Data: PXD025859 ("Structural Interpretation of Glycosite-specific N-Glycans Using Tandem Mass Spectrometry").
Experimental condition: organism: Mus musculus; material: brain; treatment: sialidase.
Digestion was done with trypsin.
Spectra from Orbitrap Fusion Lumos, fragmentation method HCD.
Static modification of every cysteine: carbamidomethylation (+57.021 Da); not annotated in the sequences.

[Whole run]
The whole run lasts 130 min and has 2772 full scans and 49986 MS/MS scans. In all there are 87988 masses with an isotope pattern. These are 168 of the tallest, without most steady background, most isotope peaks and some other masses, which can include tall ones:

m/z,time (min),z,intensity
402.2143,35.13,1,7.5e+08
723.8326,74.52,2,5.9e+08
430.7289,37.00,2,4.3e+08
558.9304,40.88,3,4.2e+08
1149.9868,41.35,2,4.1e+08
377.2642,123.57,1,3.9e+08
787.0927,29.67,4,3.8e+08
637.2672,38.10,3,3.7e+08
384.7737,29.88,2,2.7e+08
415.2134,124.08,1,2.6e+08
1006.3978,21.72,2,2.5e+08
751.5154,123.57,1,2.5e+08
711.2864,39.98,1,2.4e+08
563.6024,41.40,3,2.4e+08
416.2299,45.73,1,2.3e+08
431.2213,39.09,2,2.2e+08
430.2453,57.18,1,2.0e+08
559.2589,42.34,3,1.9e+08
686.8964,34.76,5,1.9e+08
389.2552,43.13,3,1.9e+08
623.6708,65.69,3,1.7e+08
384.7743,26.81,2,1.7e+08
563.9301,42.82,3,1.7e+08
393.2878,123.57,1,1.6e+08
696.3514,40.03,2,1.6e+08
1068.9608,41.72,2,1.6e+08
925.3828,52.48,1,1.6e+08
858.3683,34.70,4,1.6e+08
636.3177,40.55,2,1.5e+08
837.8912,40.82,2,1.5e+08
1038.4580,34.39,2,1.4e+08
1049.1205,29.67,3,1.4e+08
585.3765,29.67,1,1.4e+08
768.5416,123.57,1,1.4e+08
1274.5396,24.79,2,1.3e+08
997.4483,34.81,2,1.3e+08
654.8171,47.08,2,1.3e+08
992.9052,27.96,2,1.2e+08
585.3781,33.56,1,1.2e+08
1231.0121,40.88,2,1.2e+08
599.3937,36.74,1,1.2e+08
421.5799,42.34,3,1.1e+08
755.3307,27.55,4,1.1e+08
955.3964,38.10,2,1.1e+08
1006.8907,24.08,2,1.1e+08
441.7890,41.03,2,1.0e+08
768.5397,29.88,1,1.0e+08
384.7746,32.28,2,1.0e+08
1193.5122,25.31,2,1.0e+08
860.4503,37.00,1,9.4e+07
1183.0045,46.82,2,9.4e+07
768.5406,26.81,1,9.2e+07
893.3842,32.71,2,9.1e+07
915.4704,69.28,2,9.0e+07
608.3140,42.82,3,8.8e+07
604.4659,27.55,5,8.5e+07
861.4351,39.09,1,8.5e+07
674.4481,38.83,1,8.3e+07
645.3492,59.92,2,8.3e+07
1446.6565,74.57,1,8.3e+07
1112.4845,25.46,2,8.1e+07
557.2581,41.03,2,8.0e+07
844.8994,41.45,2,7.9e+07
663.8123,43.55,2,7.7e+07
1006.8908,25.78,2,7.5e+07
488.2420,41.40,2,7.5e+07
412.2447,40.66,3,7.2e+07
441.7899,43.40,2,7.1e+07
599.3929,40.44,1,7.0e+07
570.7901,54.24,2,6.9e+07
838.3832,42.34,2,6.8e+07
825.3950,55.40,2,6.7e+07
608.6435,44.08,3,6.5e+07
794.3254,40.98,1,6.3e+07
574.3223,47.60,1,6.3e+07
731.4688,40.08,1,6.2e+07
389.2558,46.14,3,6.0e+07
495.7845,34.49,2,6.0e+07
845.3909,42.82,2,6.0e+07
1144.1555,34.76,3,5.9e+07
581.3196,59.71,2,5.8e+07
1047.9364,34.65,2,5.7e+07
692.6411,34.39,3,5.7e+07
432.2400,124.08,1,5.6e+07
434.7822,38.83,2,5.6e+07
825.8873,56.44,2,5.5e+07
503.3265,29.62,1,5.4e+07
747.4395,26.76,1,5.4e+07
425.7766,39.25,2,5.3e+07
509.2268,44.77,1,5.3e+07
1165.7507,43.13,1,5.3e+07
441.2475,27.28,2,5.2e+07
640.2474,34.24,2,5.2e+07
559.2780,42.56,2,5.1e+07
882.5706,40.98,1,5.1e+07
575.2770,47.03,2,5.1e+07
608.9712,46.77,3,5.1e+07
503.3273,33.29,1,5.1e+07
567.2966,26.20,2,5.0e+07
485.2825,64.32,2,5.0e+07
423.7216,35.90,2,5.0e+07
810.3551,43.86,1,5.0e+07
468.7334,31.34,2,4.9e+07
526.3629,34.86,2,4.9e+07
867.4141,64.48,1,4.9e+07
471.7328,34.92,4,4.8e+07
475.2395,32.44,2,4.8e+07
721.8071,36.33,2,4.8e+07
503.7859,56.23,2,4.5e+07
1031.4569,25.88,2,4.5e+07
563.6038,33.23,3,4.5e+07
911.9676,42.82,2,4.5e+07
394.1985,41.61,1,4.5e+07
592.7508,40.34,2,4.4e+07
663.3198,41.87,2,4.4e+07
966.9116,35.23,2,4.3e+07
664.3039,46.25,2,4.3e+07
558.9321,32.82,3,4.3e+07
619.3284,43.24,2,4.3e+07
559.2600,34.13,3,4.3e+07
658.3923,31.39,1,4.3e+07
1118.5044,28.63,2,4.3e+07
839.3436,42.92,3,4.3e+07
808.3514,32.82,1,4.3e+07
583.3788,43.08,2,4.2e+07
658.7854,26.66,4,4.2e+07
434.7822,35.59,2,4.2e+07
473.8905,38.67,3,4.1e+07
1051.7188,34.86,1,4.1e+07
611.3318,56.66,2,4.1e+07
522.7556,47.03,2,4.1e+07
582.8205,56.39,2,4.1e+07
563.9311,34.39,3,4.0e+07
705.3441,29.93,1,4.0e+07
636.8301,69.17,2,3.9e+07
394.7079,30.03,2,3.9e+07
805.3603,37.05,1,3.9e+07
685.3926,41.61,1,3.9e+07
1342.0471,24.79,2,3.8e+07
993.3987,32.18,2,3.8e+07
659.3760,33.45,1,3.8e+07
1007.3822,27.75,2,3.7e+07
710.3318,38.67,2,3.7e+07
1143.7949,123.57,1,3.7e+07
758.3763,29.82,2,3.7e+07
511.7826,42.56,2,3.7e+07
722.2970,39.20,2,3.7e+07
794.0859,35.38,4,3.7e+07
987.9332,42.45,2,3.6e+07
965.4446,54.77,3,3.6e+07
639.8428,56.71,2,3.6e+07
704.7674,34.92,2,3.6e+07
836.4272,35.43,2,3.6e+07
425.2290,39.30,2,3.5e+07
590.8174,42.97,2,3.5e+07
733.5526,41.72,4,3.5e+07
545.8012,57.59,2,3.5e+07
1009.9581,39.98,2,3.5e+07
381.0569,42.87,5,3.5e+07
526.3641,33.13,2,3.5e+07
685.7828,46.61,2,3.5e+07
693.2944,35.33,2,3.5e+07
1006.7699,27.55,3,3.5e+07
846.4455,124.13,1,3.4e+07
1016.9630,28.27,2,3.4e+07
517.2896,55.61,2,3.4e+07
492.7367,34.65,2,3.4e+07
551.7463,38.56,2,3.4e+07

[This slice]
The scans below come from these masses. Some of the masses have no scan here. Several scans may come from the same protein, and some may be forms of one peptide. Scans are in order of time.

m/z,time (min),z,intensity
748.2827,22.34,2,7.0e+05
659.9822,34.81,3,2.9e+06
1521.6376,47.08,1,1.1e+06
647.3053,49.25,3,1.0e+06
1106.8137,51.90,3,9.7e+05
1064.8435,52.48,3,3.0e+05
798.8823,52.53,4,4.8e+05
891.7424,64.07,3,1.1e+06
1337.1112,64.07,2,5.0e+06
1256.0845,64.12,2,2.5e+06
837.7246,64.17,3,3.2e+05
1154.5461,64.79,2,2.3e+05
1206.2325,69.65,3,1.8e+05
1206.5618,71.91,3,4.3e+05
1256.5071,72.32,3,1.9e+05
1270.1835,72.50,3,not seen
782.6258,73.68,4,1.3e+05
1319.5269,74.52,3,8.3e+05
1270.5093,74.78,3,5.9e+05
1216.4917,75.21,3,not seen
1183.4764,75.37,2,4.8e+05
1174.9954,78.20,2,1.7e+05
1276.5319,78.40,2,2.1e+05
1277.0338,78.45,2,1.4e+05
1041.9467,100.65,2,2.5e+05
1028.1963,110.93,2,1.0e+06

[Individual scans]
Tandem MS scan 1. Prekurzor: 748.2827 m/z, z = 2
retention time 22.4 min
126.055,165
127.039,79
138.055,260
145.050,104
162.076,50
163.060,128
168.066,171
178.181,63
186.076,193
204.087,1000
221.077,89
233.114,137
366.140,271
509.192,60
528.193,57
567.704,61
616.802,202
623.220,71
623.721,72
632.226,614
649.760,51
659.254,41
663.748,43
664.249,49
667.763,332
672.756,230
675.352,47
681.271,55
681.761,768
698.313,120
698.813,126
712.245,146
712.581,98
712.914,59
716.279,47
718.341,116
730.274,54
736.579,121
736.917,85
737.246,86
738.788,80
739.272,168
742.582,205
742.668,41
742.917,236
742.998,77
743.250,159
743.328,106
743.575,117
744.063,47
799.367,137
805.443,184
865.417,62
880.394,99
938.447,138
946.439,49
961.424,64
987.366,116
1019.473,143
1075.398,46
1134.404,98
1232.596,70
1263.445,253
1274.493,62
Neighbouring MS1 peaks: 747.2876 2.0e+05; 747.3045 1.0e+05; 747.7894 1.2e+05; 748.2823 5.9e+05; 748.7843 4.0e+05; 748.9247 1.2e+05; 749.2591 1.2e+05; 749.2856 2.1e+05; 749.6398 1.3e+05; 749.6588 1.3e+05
Putative IDs: {"GSSQ[+0.9840]HTDSGEM[+15.9949]EVD": "30%"}
Peaks accounted for: 233.114 y_2, 509.192 y_4, 567.704 b_11 2+, 623.220 b_12-H2O 2+, 623.721 b_12-H2O 2+ isotope, 632.226 b_12 2+, 672.756 b_13-H2O 2+, 681.761 b_13 2+, 716.279 precursor-CH4SO 2+, 739.272 precursor-H2O 2+, 987.366 b_10, 1134.404 b_11, 1263.445 b_12

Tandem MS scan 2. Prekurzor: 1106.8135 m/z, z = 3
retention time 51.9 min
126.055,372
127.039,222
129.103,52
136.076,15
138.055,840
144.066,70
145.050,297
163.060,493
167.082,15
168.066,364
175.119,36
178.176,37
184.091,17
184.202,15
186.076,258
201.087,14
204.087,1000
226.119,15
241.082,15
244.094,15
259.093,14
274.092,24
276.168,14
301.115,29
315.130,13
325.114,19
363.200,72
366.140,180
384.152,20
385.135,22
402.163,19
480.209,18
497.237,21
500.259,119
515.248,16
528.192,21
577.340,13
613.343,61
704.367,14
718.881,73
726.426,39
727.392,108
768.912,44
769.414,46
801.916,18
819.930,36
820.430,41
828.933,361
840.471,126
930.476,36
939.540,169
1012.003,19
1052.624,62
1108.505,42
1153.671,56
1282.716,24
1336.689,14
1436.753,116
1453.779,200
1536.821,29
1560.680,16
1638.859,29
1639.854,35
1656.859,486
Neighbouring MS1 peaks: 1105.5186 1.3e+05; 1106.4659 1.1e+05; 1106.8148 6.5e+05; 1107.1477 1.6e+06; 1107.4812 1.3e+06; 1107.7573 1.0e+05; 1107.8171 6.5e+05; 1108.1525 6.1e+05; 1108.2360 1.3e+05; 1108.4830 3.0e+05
Putative IDs: {"GN[+1864.6342]ETIVNLIHSTR": "90%"}
Peaks accounted for: 138.055 HexNAc fragment oxonium, 144.066 HexNAc fragment oxonium, 168.066 HexNAc-2H2O oxonium, 175.119 y_1, 186.076 HexNAc-H2O oxonium, 204.087 HexNAc oxonium, 244.094 internal-NE, 276.168 y_2, 301.115 b_3, 363.200 y_3, 366.140 HexHexNAc oxonium, 384.152 b_4-H2O, 385.135 b_4-NH3, 402.163 b_4, 497.237 b_5-H2O, 500.259 y_4, 515.248 b_5, 528.192 Hex2HexNAc oxonium, 577.340 y_10 2+, 613.343 y_5, 726.426 y_6, 727.392 Y0 2+, 828.933 Y1 2+, 840.471 y_7, 930.476 Y2 2+, 939.540 y_8, 1052.624 y_9, 1153.671 y_10, 1282.716 y_11, 1453.779 Y0, 1656.859 Y1

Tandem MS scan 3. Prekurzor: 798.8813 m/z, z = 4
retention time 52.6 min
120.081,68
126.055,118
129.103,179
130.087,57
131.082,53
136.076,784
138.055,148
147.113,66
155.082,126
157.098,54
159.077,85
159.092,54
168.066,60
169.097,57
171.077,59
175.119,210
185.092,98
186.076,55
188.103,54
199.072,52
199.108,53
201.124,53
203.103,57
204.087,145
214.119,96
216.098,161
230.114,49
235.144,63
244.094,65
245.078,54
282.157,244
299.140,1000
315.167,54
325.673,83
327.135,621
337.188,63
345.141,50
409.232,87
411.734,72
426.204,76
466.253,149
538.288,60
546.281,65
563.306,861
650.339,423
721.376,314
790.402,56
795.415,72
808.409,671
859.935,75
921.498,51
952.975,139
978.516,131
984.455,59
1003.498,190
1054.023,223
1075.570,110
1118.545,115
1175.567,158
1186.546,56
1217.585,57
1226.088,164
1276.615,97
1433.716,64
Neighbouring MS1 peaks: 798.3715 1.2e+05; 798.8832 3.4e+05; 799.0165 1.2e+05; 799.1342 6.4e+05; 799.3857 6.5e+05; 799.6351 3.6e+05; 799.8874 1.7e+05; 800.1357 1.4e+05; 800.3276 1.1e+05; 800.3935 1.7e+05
Putative IDs: {"YYVNTTTNETTWERPSSSPGISASPGPHR": "99%"}
Peaks accounted for: 131.082 internal-SA-CO, 136.076 imm(Y), 155.082 internal-PG, 157.098 internal-PS-CO, 159.077 internal-SA, 159.092 imm(W), 175.119 y_1, 185.092 internal-PS, 188.103 internal-NT-CO, 201.124 internal-IS, 203.103 internal-TT, 214.119 internal-VN, 216.098 internal-NT, 244.094 internal-NE, 282.157 y_5 2+, 299.140 a_2, 315.167 internal-VNT, 325.673 y_6 2+, 327.135 b_2, 345.141 internal-TNE, 409.232 y_3, 426.204 b_3, 466.253 y_4, 538.288 y_11 2+, 546.281 y_5-NH3, 563.306 y_5, 650.339 y_6, 721.376 y_7, 790.402 y_8-H2O, 795.415 y_16 2+, 808.409 y_8, 859.935 y_17 2+, 921.498 y_9, 952.975 y_18 2+, 978.516 y_10, 1003.498 y_19 2+, 1054.023 y_20 2+, 1075.570 y_11, 1118.545 y_21 2+, 1175.567 y_22 2+, 1217.585 y_23-NH3 2+, 1226.088 y_23 2+, 1276.615 y_24 2+, 1433.716 y_15

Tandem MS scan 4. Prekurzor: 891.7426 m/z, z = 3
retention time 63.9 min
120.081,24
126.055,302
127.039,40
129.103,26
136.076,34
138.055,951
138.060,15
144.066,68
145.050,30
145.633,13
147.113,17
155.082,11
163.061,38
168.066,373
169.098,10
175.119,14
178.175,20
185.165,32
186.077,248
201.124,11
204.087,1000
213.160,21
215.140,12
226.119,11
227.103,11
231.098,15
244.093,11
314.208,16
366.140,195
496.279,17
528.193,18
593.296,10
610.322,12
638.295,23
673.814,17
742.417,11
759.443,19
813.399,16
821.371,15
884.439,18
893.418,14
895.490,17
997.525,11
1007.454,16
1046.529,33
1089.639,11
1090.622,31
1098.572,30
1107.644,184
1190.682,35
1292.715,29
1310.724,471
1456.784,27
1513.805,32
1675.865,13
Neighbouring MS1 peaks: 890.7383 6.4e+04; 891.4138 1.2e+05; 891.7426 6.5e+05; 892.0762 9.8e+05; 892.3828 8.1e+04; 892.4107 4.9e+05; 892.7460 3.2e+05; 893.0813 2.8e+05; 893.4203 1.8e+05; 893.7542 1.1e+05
Putative IDs: {"VLTLAN[+1565.5601]FTTK": "90%"}
Peaks accounted for: 120.081 imm(F), 129.103 y_1-H2O, 138.055 HexNAc fragment oxonium, 144.066 HexNAc fragment oxonium, 147.113 y_1, 168.066 HexNAc-2H2O oxonium, 185.165 a_2, 186.077 HexNAc-H2O oxonium, 204.087 HexNAc oxonium, 213.160 b_2, 215.140 internal-LT, 314.208 b_3, 366.140 HexHexNAc oxonium, 496.279 y_4, 528.193 Hex2HexNAc oxonium, 593.296 y_5-NH3, 610.322 y_5, 742.417 b_7-NH3, 759.443 b_7, 895.490 y_8, 1107.644 Y0, 1310.724 Y1, 1456.784 Y1+Fuc, 1513.805 Y2, 1675.865 Y3

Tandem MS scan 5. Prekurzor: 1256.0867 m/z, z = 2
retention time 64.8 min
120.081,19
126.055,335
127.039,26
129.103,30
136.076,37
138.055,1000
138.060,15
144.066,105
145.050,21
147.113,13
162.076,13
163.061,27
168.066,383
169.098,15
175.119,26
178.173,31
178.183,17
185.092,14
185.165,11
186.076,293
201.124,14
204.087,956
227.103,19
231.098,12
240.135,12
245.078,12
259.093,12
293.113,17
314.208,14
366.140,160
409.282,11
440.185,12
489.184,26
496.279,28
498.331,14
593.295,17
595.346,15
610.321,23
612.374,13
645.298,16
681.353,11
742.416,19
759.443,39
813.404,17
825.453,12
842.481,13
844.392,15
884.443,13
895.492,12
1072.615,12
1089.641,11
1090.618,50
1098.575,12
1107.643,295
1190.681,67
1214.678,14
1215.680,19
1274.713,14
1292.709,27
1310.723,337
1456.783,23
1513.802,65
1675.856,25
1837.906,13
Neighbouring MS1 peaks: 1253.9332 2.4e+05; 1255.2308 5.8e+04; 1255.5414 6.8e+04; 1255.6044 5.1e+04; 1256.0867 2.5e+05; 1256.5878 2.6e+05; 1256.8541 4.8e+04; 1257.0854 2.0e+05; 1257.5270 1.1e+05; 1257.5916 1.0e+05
Putative IDs: {"VLTLANFTTK, glycosylated (about 1404 Da of glycan, composition uncertain)": "90%"}
Peaks accounted for: 120.081 imm(F), 129.103 y_1-H2O, 138.055 HexNAc fragment oxonium, 144.066 HexNAc fragment oxonium, 147.113 y_1, 168.066 HexNAc-2H2O oxonium, 185.165 a_2, 186.076 HexNAc-H2O oxonium, 204.087 HexNAc oxonium, 314.208 b_3, 366.140 HexHexNAc oxonium, 409.282 b_4-H2O, 496.279 y_4, 498.331 b_5, 593.295 y_5-NH3, 595.346 b_6-NH3, 610.321 y_5, 612.374 b_6, 681.353 y_6, 742.416 b_7-NH3, 759.443 b_7, 842.481 b_8-H2O, 895.492 y_8, 1107.643 Y0, 1310.723 Y1, 1456.783 Y1+Fuc, 1513.802 Y2, 1675.856 Y3, 1837.906 Y4

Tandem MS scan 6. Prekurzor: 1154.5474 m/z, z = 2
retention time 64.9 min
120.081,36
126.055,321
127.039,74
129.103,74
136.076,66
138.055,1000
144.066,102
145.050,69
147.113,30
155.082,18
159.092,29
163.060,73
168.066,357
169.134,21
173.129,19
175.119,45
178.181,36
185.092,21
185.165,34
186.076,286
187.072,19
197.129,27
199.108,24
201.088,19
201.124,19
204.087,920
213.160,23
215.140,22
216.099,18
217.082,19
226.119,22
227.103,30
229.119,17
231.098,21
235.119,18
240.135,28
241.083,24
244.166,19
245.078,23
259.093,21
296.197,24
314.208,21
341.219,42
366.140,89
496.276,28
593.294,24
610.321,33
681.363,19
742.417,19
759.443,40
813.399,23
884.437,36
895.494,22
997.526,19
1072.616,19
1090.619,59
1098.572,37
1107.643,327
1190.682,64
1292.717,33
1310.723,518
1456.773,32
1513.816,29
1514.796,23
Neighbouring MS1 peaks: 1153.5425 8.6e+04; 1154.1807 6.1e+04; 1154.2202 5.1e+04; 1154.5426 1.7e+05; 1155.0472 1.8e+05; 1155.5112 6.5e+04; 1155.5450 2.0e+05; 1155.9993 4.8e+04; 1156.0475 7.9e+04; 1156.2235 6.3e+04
Putative IDs: {"VLTLANFTTK with an N-glycan of about 1200 Da, composition not settled": "90%"}
Peaks accounted for: 120.081 imm(F), 129.103 y_1-H2O, 138.055 HexNAc fragment oxonium, 144.066 HexNAc fragment oxonium, 147.113 y_1, 168.066 HexNAc-2H2O oxonium, 185.165 a_2, 186.076 HexNAc-H2O oxonium, 197.129 internal-LT-H2O, 204.087 HexNAc oxonium, 213.160 b_2, 215.140 internal-LT, 296.197 b_3-H2O, 314.208 b_3, 366.140 HexHexNAc oxonium, 496.276 y_4, 593.294 y_5-NH3, 610.321 y_5, 681.363 y_6, 742.417 b_7-NH3, 759.443 b_7, 895.494 y_8, 1107.643 Y0, 1310.723 Y1, 1456.773 Y1+Fuc, 1513.816 Y2

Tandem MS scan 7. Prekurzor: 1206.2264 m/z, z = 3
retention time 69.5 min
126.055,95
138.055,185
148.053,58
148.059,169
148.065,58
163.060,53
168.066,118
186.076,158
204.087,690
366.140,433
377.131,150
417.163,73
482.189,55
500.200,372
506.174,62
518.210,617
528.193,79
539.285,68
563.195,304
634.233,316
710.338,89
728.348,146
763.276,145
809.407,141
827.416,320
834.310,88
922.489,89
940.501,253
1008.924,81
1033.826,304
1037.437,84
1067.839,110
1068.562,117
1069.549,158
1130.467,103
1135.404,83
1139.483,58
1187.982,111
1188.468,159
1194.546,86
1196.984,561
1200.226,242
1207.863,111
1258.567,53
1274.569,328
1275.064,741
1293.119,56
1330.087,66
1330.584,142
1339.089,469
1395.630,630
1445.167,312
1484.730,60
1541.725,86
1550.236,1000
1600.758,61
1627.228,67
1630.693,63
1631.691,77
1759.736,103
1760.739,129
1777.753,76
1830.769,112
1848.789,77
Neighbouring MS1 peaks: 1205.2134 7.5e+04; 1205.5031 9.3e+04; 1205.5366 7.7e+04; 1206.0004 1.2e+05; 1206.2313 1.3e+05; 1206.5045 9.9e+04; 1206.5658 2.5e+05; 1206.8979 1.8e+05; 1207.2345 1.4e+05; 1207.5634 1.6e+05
Putative IDs: {"EATDTPIVIQPASATETTQ[+0.9840]LTADSHPSYHTDGFN": "25%", "EATDTPIVIQ[+0.9840]PASATETTQLTADSHPSYHTDGFN": "25%"}
Peaks accounted for under the best match: 417.163 b_4, 500.200 b_5-H2O, 518.210 b_5, 710.338 b_7-H2O, 728.348 b_7, 809.407 b_8-H2O, 827.416 b_8, 922.489 b_9-H2O, 940.501 b_9, 1037.437 y_9, 1068.562 b_10, 1200.226 precursor-H2O 3+, 1275.064 y_24 2+, 1330.087 y_25-H2O 2+, 1330.584 y_25-NH3 2+, 1339.089 y_25 2+, 1395.630 y_26 2+, 1445.167 y_27 2+, 1541.725 y_29-NH3 2+, 1550.236 y_29 2+, 1600.758 y_30 2+

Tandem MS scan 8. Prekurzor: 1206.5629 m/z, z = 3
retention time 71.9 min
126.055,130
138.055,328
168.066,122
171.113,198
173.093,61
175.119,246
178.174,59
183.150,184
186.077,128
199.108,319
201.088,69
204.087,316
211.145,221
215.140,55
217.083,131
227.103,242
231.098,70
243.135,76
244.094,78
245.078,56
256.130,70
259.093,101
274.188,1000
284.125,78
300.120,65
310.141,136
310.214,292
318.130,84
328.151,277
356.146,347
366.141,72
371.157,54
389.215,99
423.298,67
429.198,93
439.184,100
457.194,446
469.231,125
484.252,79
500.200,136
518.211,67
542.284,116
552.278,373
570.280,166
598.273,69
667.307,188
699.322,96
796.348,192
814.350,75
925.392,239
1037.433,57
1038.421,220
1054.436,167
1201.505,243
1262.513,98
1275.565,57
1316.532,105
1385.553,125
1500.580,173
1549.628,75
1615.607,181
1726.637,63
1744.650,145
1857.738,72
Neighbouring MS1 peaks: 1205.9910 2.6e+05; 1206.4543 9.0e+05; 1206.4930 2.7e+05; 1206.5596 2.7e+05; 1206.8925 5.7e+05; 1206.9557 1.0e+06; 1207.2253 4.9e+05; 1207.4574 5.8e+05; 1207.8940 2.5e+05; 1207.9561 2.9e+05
Putative IDs: {"EATDTPIVIQPASATETTQLTADSHPSYHTDGFN[+0.9840] as its M+1 isotope": "45%", "EATDTPIVIQPASATETTQ[+0.9840]LTADSHPSYHTDGFN[+0.9840]": "10%"}
Peaks accounted for under the best match: 173.093 a_2, 201.088 b_2, 284.125 b_3-H2O, 500.200 b_5-H2O, 518.211 b_5, 1038.421 y_9, 1262.513 y_11, 1549.628 y_14

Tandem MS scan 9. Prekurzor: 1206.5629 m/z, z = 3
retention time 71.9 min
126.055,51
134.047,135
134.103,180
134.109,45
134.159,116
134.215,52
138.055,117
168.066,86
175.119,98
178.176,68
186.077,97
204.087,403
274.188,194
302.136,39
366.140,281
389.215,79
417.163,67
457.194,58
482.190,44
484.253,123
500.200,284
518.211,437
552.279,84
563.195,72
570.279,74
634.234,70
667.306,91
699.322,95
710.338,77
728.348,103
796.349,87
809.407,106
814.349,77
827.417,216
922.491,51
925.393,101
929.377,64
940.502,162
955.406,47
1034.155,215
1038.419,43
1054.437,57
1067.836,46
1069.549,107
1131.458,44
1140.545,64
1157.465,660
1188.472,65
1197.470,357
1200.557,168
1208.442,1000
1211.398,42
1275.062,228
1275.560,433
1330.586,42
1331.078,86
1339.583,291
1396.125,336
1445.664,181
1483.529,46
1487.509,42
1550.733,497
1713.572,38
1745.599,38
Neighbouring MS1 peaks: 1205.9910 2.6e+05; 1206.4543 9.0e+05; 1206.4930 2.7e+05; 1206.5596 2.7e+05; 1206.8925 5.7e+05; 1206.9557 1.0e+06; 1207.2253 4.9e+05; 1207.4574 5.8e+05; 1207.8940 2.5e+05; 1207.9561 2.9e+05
Putative IDs: {"EATDTPIVIQ[+0.9840]PASATETTQLTADSHPSYHTDGFN[+0.9840]": "45%", "EATDTPIVIQ[+0.9840]PASATETTQ[+0.9840]LTADSHPSYHTDGFN": "5%"}
Peaks accounted for under the best match: 302.136 b_3, 417.163 b_4, 500.200 b_5-H2O, 518.211 b_5, 710.338 b_7-H2O, 728.348 b_7, 809.407 b_8-H2O, 827.417 b_8, 922.491 b_9-H2O, 940.502 b_9, 1038.419 y_9, 1069.549 b_10, 1157.465 y_10-H2O, 1200.557 precursor-H2O 3+, 1275.062 y_24 2+, 1275.560 y_24 2+ isotope, 1330.586 y_25-H2O 2+, 1331.078 y_25-NH3 2+, 1339.583 y_25 2+, 1396.125 y_26 2+, 1445.664 y_27 2+, 1550.733 y_29 2+

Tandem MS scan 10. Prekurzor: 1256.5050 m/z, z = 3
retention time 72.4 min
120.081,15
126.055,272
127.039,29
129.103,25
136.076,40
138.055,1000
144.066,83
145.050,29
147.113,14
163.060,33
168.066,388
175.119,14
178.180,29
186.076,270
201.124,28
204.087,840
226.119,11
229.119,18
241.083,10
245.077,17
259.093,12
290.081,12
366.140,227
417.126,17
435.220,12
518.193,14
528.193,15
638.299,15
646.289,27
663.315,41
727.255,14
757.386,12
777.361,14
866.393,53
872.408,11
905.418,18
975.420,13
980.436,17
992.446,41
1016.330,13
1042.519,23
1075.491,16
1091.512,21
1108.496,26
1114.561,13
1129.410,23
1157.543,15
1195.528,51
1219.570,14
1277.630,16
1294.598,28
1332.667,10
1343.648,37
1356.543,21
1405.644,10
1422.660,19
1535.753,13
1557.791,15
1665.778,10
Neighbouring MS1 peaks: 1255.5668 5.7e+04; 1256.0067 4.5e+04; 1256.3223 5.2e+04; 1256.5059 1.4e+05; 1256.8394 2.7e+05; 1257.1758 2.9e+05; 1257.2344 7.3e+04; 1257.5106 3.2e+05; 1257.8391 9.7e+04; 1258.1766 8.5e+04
Putative IDs: unknown

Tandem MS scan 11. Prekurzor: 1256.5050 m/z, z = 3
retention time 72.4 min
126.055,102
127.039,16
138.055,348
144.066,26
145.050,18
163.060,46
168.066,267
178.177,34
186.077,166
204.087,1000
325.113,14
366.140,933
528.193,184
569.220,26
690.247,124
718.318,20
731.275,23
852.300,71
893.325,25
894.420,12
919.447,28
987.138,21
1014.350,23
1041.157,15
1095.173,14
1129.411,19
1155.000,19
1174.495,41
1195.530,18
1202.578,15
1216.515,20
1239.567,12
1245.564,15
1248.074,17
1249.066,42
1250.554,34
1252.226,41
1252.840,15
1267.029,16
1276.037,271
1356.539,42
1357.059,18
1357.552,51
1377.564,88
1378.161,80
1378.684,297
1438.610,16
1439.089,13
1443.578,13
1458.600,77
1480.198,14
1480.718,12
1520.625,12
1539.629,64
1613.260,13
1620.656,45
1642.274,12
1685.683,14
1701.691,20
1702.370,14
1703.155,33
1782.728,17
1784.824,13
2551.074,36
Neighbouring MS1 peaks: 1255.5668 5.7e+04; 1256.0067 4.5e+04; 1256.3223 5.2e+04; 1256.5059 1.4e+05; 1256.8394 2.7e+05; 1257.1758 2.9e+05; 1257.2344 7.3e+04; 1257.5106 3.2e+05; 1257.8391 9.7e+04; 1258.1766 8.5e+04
Putative IDs: {"DEGDYFCELQVSGANPM[+15.9949]SSN[+1403.5073]K": "90%"}
Peaks accounted for: 138.055 HexNAc fragment oxonium, 144.066 HexNAc fragment oxonium, 168.066 HexNAc-2H2O oxonium, 186.077 HexNAc-H2O oxonium, 204.087 HexNAc oxonium, 366.140 HexHexNAc oxonium, 528.193 Hex2HexNAc oxonium, 1129.411 b_9, 1356.539 b_11, 1357.059 Y1+Fuc 2+, 1357.552 Y1+Fuc 2+ isotope, 1443.578 b_12, 1458.600 Y2+Fuc 2+, 1685.683 b_15, 1782.728 b_16, 1784.824 y_16

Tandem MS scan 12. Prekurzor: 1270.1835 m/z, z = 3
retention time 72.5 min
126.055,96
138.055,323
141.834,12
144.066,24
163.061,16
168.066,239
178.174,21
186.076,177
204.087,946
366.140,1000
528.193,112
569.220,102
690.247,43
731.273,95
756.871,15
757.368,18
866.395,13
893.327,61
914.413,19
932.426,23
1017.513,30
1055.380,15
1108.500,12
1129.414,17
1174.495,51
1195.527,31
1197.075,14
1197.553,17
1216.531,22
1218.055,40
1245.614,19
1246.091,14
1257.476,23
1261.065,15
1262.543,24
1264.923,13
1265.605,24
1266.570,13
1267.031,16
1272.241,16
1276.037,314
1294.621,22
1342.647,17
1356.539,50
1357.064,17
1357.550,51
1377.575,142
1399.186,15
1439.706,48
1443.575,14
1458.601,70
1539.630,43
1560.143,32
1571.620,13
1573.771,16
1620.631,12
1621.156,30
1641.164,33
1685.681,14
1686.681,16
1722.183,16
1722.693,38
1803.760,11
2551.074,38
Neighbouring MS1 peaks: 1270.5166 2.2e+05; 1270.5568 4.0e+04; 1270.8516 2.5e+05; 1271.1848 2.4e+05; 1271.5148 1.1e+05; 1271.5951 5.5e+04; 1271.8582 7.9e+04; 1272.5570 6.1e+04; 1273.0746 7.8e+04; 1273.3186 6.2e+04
Putative IDs: {"DEGDYFCELQVSGANPM[+15.9949]SSN[+1444.5339]K": "90%"}
Peaks accounted for: 138.055 HexNAc fragment oxonium, 144.066 HexNAc fragment oxonium, 168.066 HexNAc-2H2O oxonium, 186.076 HexNAc-H2O oxonium, 204.087 HexNAc oxonium, 366.140 HexHexNAc oxonium, 528.193 Hex2HexNAc oxonium, 1129.414 b_9, 1257.476 b_10, 1356.539 b_11, 1357.064 Y1+Fuc 2+, 1357.550 b_11 isotope, 1443.575 b_12, 1458.601 Y2+Fuc 2+, 1571.620 b_14, 1685.681 b_15, 1686.681 b_15 isotope

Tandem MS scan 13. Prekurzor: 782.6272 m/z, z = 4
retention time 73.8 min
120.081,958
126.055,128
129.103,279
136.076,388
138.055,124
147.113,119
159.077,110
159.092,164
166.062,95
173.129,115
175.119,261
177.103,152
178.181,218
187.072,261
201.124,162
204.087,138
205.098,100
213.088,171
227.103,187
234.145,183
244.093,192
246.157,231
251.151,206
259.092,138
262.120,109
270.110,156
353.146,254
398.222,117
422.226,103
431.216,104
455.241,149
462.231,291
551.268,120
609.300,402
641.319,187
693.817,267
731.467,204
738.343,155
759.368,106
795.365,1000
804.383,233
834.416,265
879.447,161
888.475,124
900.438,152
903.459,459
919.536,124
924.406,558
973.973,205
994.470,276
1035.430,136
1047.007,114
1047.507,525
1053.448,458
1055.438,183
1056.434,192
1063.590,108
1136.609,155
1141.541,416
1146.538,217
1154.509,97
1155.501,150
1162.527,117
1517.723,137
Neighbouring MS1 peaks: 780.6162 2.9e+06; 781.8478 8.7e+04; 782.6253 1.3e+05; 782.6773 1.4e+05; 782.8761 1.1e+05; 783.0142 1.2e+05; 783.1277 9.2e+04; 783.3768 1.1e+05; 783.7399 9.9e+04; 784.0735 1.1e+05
Putative IDs: {"KGDVVHCWYTGTLPDGTVFDTNIQ[+0.9840]TSSK": "85%"}
Peaks accounted for: 120.081 imm(F), 129.103 y_1-H2O, 136.076 imm(Y), 147.113 y_1, 159.092 imm(W), 234.145 y_2, 270.110 internal-PDG, 422.226 y_4, 431.216 y_8-H2O 2+, 551.268 y_5, 693.817 b_12-H2O 2+, 759.368 b_13 2+, 879.447 y_8, 994.470 y_9, 1141.541 y_10, 1517.723 b_13

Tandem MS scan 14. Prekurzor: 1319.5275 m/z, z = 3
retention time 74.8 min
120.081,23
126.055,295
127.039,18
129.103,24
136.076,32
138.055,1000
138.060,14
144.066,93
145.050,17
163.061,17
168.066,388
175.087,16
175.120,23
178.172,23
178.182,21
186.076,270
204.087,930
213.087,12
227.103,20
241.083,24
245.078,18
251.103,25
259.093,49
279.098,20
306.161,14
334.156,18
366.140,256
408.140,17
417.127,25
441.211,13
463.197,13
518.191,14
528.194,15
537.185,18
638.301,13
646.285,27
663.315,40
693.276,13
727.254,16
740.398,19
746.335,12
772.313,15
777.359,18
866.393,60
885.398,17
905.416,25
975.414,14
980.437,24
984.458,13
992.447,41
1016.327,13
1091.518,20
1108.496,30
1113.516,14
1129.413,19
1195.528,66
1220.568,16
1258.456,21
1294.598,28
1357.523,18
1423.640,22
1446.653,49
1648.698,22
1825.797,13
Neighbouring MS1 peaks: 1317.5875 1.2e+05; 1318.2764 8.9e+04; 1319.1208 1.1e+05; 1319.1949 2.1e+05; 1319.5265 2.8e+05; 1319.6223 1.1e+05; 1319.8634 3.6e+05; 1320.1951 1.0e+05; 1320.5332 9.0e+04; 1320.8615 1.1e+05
Putative IDs: {"VSGANPMSSNK, glycosylated (about 2864 Da of glycan, composition uncertain), taking the precursor as the M+1 isotope peak": "90%"}
Peaks accounted for: 129.103 y_1-H2O, 138.055 HexNAc fragment oxonium, 144.066 HexNAc fragment oxonium, 168.066 HexNAc-2H2O oxonium, 186.076 HexNAc-H2O oxonium, 204.087 HexNAc oxonium, 366.140 HexHexNAc oxonium, 528.194 Hex2HexNAc oxonium, 646.285 y_6-NH3, 663.315 y_6, 777.359 y_7, 905.416 y_9, 975.414 y_10-NH3, 992.447 y_10, 1091.518 Y0, 1294.598 Y1

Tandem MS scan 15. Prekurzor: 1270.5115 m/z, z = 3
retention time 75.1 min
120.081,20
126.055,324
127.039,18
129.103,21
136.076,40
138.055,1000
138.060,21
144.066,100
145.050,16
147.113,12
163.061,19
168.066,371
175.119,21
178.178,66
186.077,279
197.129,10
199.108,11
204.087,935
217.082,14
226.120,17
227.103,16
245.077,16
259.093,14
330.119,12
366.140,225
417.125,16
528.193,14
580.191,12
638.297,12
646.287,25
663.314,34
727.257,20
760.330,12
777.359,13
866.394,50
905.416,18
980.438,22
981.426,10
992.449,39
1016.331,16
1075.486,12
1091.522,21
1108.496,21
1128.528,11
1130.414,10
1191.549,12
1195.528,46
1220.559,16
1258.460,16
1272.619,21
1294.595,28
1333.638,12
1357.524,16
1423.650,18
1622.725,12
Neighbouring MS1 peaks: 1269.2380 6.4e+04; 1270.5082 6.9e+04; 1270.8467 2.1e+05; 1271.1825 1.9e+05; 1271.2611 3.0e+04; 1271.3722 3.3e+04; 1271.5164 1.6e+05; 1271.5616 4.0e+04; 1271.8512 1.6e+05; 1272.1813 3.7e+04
Putative IDs: {"VSGANPMSSNK with an N-glycan of about 2718 Da, composition not settled": "90%"}
Peaks accounted for: 129.103 y_1-H2O, 138.055 HexNAc fragment oxonium, 144.066 HexNAc fragment oxonium, 147.113 y_1, 168.066 HexNAc-2H2O oxonium, 186.077 HexNAc-H2O oxonium, 204.087 HexNAc oxonium, 226.120 b_3-H2O, 366.140 HexHexNAc oxonium, 528.193 Hex2HexNAc oxonium, 646.287 y_6-NH3, 663.314 y_6, 760.330 y_7-NH3, 777.359 y_7, 905.416 y_9, 992.449 y_10, 1091.522 Y0, 1294.595 Y1

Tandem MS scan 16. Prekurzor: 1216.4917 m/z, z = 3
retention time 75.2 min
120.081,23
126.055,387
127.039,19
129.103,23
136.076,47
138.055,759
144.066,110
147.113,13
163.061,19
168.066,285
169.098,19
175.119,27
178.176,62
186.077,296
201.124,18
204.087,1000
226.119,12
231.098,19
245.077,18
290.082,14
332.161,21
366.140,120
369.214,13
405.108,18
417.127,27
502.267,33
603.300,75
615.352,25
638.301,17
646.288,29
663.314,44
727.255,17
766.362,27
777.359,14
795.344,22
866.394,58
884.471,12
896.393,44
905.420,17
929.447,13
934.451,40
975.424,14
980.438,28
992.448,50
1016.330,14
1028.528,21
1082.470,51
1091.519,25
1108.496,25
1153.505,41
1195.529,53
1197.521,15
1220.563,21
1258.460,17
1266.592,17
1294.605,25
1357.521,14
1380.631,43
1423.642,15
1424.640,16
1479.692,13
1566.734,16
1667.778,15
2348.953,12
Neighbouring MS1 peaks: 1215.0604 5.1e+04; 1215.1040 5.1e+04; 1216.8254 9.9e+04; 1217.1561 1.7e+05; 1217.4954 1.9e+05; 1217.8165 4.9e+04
Putative IDs: {"VSGANPMSSN[+2555.9254]K": "90%"}
Peaks accounted for: 129.103 y_1-H2O, 138.055 HexNAc fragment oxonium, 144.066 HexNAc fragment oxonium, 147.113 y_1, 168.066 HexNAc-2H2O oxonium, 169.098 b_2-H2O, 186.077 HexNAc-H2O oxonium, 204.087 HexNAc oxonium, 226.119 b_3-H2O, 332.161 y_6 2+, 366.140 HexHexNAc oxonium, 646.288 y_6-NH3, 663.314 y_6, 777.359 y_7, 905.420 y_9, 975.424 y_10-NH3, 992.448 y_10, 1091.519 Y0, 1294.605 Y1

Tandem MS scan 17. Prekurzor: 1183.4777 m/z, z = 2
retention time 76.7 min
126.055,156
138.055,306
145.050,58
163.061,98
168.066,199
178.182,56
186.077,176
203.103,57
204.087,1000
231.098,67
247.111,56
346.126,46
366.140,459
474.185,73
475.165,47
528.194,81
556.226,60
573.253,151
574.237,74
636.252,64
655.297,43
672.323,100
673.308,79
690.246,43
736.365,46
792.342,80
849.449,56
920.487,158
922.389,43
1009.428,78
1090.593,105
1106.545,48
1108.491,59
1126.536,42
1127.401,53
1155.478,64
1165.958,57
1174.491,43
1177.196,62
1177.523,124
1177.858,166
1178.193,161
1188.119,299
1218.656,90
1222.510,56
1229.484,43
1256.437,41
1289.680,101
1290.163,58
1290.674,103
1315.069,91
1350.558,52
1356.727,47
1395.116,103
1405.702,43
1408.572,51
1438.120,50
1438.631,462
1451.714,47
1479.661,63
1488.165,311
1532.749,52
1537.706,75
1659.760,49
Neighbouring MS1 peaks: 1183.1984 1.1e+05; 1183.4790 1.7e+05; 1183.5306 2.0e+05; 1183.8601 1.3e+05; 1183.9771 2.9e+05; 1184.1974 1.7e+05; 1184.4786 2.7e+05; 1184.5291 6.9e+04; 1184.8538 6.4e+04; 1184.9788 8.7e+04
Putative IDs: {"DEGDYFCELQ[+0.9840]VSGANPM[+15.9949]SSN[+0.9840]K": "30%", "DEGDYFCELQ[+0.9840]VSGAN[+0.9840]PM[+15.9949]SSNK": "30%"}
Peaks accounted for under the best match: 922.389 y_9, 1009.428 y_10, 1108.491 y_11, 1174.491 precursor-H2O 2+, 1479.661 y_14

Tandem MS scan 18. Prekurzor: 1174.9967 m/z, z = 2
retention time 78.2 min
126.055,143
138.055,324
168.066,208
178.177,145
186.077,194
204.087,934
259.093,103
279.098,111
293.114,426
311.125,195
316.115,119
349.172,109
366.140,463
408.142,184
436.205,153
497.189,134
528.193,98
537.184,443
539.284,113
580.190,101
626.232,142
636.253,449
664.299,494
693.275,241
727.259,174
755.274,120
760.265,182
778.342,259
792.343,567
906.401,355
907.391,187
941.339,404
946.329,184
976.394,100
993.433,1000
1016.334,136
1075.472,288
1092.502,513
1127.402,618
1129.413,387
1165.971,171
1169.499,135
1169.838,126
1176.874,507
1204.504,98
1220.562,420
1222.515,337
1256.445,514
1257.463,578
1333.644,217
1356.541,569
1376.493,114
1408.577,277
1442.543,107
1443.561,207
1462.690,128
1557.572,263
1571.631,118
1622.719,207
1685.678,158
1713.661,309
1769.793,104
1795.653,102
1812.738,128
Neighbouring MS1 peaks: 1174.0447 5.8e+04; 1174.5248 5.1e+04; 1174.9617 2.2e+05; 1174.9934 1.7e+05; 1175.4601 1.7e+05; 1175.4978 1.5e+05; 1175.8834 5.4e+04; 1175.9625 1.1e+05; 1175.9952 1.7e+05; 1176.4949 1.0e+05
Putative IDs: {"DEGDYFCELQVSGANPMSSN[+0.9840]K": "98%"}
Peaks accounted for: 349.172 y_3, 436.205 y_4, 580.190 b_5, 664.299 y_6, 727.259 b_6, 778.342 y_7, 906.401 y_9, 993.433 y_10, 1016.334 b_8, 1075.472 y_11-NH3, 1092.502 y_11, 1129.413 b_9, 1220.562 y_12, 1333.644 y_13, 1356.541 b_11, 1462.690 y_14, 1571.631 b_14, 1622.719 y_15, 1685.678 b_15, 1769.793 y_16

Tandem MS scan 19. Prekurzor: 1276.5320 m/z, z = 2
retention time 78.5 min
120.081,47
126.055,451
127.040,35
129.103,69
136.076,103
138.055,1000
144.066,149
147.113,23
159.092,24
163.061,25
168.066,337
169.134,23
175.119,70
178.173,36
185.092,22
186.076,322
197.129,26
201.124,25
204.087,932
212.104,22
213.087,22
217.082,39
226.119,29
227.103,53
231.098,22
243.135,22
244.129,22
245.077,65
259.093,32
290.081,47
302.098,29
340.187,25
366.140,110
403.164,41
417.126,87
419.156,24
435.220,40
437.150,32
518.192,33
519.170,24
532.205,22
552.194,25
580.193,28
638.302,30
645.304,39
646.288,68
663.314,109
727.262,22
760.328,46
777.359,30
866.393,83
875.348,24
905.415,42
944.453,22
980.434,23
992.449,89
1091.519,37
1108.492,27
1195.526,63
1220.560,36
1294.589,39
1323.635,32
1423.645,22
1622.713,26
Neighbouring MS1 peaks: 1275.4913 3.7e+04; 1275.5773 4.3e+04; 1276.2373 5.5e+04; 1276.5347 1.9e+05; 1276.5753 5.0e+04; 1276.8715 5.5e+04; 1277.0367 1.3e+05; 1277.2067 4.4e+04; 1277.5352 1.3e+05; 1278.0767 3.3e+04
Putative IDs: {"VSGANPMSSN[+1460.5288]K": "90%"}
Peaks accounted for: 129.103 y_1-H2O, 138.055 HexNAc fragment oxonium, 144.066 HexNAc fragment oxonium, 147.113 y_1, 168.066 HexNAc-2H2O oxonium, 186.076 HexNAc-H2O oxonium, 204.087 HexNAc oxonium, 212.104 internal-NP, 226.119 b_3-H2O, 244.129 b_3, 366.140 HexHexNAc oxonium, 403.164 internal-PMSS, 435.220 y_4, 645.304 y_6-H2O, 646.288 y_6-NH3, 663.314 y_6, 760.328 y_7-NH3, 777.359 y_7, 905.415 y_9, 992.449 y_10, 1091.519 Y0, 1294.589 Y1

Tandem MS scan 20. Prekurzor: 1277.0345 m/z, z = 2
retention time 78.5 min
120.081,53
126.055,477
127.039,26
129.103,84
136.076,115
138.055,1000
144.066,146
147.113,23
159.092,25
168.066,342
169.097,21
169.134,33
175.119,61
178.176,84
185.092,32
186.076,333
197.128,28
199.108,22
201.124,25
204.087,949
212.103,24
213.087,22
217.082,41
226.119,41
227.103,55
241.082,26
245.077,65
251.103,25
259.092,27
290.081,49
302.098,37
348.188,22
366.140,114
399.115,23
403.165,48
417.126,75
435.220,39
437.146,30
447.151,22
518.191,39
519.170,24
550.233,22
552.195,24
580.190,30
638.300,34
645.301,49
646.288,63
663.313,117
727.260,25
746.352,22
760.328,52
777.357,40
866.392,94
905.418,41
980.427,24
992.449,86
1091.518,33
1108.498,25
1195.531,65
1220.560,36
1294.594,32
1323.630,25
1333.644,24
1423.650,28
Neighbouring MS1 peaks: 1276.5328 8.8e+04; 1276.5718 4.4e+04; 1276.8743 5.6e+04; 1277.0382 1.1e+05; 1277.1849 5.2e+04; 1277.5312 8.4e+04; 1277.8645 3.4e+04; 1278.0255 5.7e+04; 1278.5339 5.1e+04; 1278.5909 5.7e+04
Putative IDs: {"VSGANPMSSN[+1460.5288]K as its M+1 isotope": "90%"}
Peaks accounted for: 129.103 y_1-H2O, 138.055 HexNAc fragment oxonium, 144.066 HexNAc fragment oxonium, 147.113 y_1, 168.066 HexNAc-2H2O oxonium, 169.097 b_2-H2O, 186.076 HexNAc-H2O oxonium, 204.087 HexNAc oxonium, 212.103 internal-NP, 226.119 b_3-H2O, 348.188 y_3, 366.140 HexHexNAc oxonium, 403.165 internal-PMSS, 435.220 y_4, 645.301 y_6-H2O, 646.288 y_6-NH3, 663.313 y_6, 760.328 y_7-NH3, 777.357 y_7, 905.418 y_9, 992.449 y_10, 1091.518 Y0, 1294.594 Y1

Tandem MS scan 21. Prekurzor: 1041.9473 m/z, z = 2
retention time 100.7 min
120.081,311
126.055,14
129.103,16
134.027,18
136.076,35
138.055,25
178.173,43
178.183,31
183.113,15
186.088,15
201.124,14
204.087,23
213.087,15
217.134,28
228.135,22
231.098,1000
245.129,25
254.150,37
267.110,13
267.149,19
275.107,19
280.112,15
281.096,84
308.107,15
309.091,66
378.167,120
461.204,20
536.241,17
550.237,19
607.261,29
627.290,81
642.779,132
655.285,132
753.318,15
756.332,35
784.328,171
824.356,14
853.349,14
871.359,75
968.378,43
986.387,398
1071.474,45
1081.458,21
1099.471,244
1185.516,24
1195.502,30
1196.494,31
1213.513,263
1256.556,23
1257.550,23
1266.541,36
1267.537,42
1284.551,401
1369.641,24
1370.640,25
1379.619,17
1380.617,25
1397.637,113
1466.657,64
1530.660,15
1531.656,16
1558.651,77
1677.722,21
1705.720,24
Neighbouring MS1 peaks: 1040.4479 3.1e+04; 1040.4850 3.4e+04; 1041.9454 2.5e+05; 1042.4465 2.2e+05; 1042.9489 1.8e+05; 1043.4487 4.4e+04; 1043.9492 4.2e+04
Putative IDs: {"CPPQFEGAQCQDNKCSR as its M+1 isotope": "60%"}
Peaks accounted for: 120.081 imm(F), 245.129 y_2-NH3, 1195.502 y_9, 1266.541 y_10, 1267.537 y_10 isotope

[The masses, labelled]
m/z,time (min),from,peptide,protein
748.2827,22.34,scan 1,GSSQ[+0.9840]HTDSGEM[+15.9949]EVD (only a guess),"Hspa4l, if the peptide is right"
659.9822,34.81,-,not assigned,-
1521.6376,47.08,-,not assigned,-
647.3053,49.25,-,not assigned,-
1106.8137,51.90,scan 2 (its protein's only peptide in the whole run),GN[+1864.6342]ETIVNLIHSTR,Cpe (rests on one peptide)
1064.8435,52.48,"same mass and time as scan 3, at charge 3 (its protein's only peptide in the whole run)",YYVNTTTNETTWERPSSSPGISASPGPHR,Gas7 (rests on one peptide)
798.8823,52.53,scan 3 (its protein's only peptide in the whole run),YYVNTTTNETTWERPSSSPGISASPGPHR,Gas7 (rests on one peptide)
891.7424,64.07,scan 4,VLTLAN[+1565.5601]FTTK,Thy1
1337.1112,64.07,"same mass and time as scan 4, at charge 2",VLTLAN[+1565.5601]FTTK,Thy1
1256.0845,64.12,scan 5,"VLTLANFTTK with an N-glycan of about 1404 Da, composition not settled",Thy1
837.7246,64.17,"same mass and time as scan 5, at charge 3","VLTLANFTTK with an N-glycan of about 1404 Da, composition not settled",Thy1
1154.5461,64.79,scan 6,VLTLANFTTK carrying about 1200 Da of N-glycan of unsettled composition,Thy1
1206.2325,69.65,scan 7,EATDTPIVIQPASATETTQ[+0.9840]LTADSHPSYHTDGFN (only a guess),"Dnajc5, if the peptide is right"
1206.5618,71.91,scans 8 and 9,EATDTPIVIQPASATETTQLTADSHPSYHTDGFN[+0.9840] as its M+1 isotope (only a guess),"Dnajc5, if the peptide is right"
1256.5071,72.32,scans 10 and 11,DEGDYFCELQVSGANPM[+15.9949]SSN[+1403.5073]K,Thy1
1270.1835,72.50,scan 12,DEGDYFCELQVSGANPM[+15.9949]SSN[+1444.5339]K,Thy1
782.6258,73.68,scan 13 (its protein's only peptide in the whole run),KGDVVHCWYTGTLPDGTVFDTNIQ[+0.9840]TSSK,Fkbp3 (rests on one peptide)
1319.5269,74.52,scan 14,"VSGANPMSSNK, glycosylated (about 2864 Da of glycan, composition uncertain), taking the precursor as the M+1 isotope peak",Thy1
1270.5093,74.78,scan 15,"VSGANPMSSNK with an N-glycan of about 2718 Da, composition not settled",Thy1
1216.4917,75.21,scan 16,VSGANPMSSN[+2555.9254]K,Thy1
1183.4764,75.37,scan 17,DEGDYFCELQ[+0.9840]VSGANPM[+15.9949]SSN[+0.9840]K (only a guess),"Thy1, if the peptide is right"
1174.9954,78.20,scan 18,DEGDYFCELQVSGANPMSSN[+0.9840]K,Thy1
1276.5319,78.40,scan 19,VSGANPMSSN[+1460.5288]K,Thy1
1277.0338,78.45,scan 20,VSGANPMSSN[+1460.5288]K as its M+1 isotope,Thy1
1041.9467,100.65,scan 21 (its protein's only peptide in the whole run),CPPQFEGAQCQDNKCSR as its M+1 isotope (uncertain),"LRP1, if the peptide is right (rests on one peptide)"
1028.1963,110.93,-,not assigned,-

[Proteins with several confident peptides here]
- Scans 4, 5, 6, 11, 12, 14, 15, 16, 18, 19 and 20: 3 peptides of Thy-1 membrane glycoprotein (Thy1, P01831). These scans cover residues 89-119 of its 162 residues. Scan 17 may belong here too.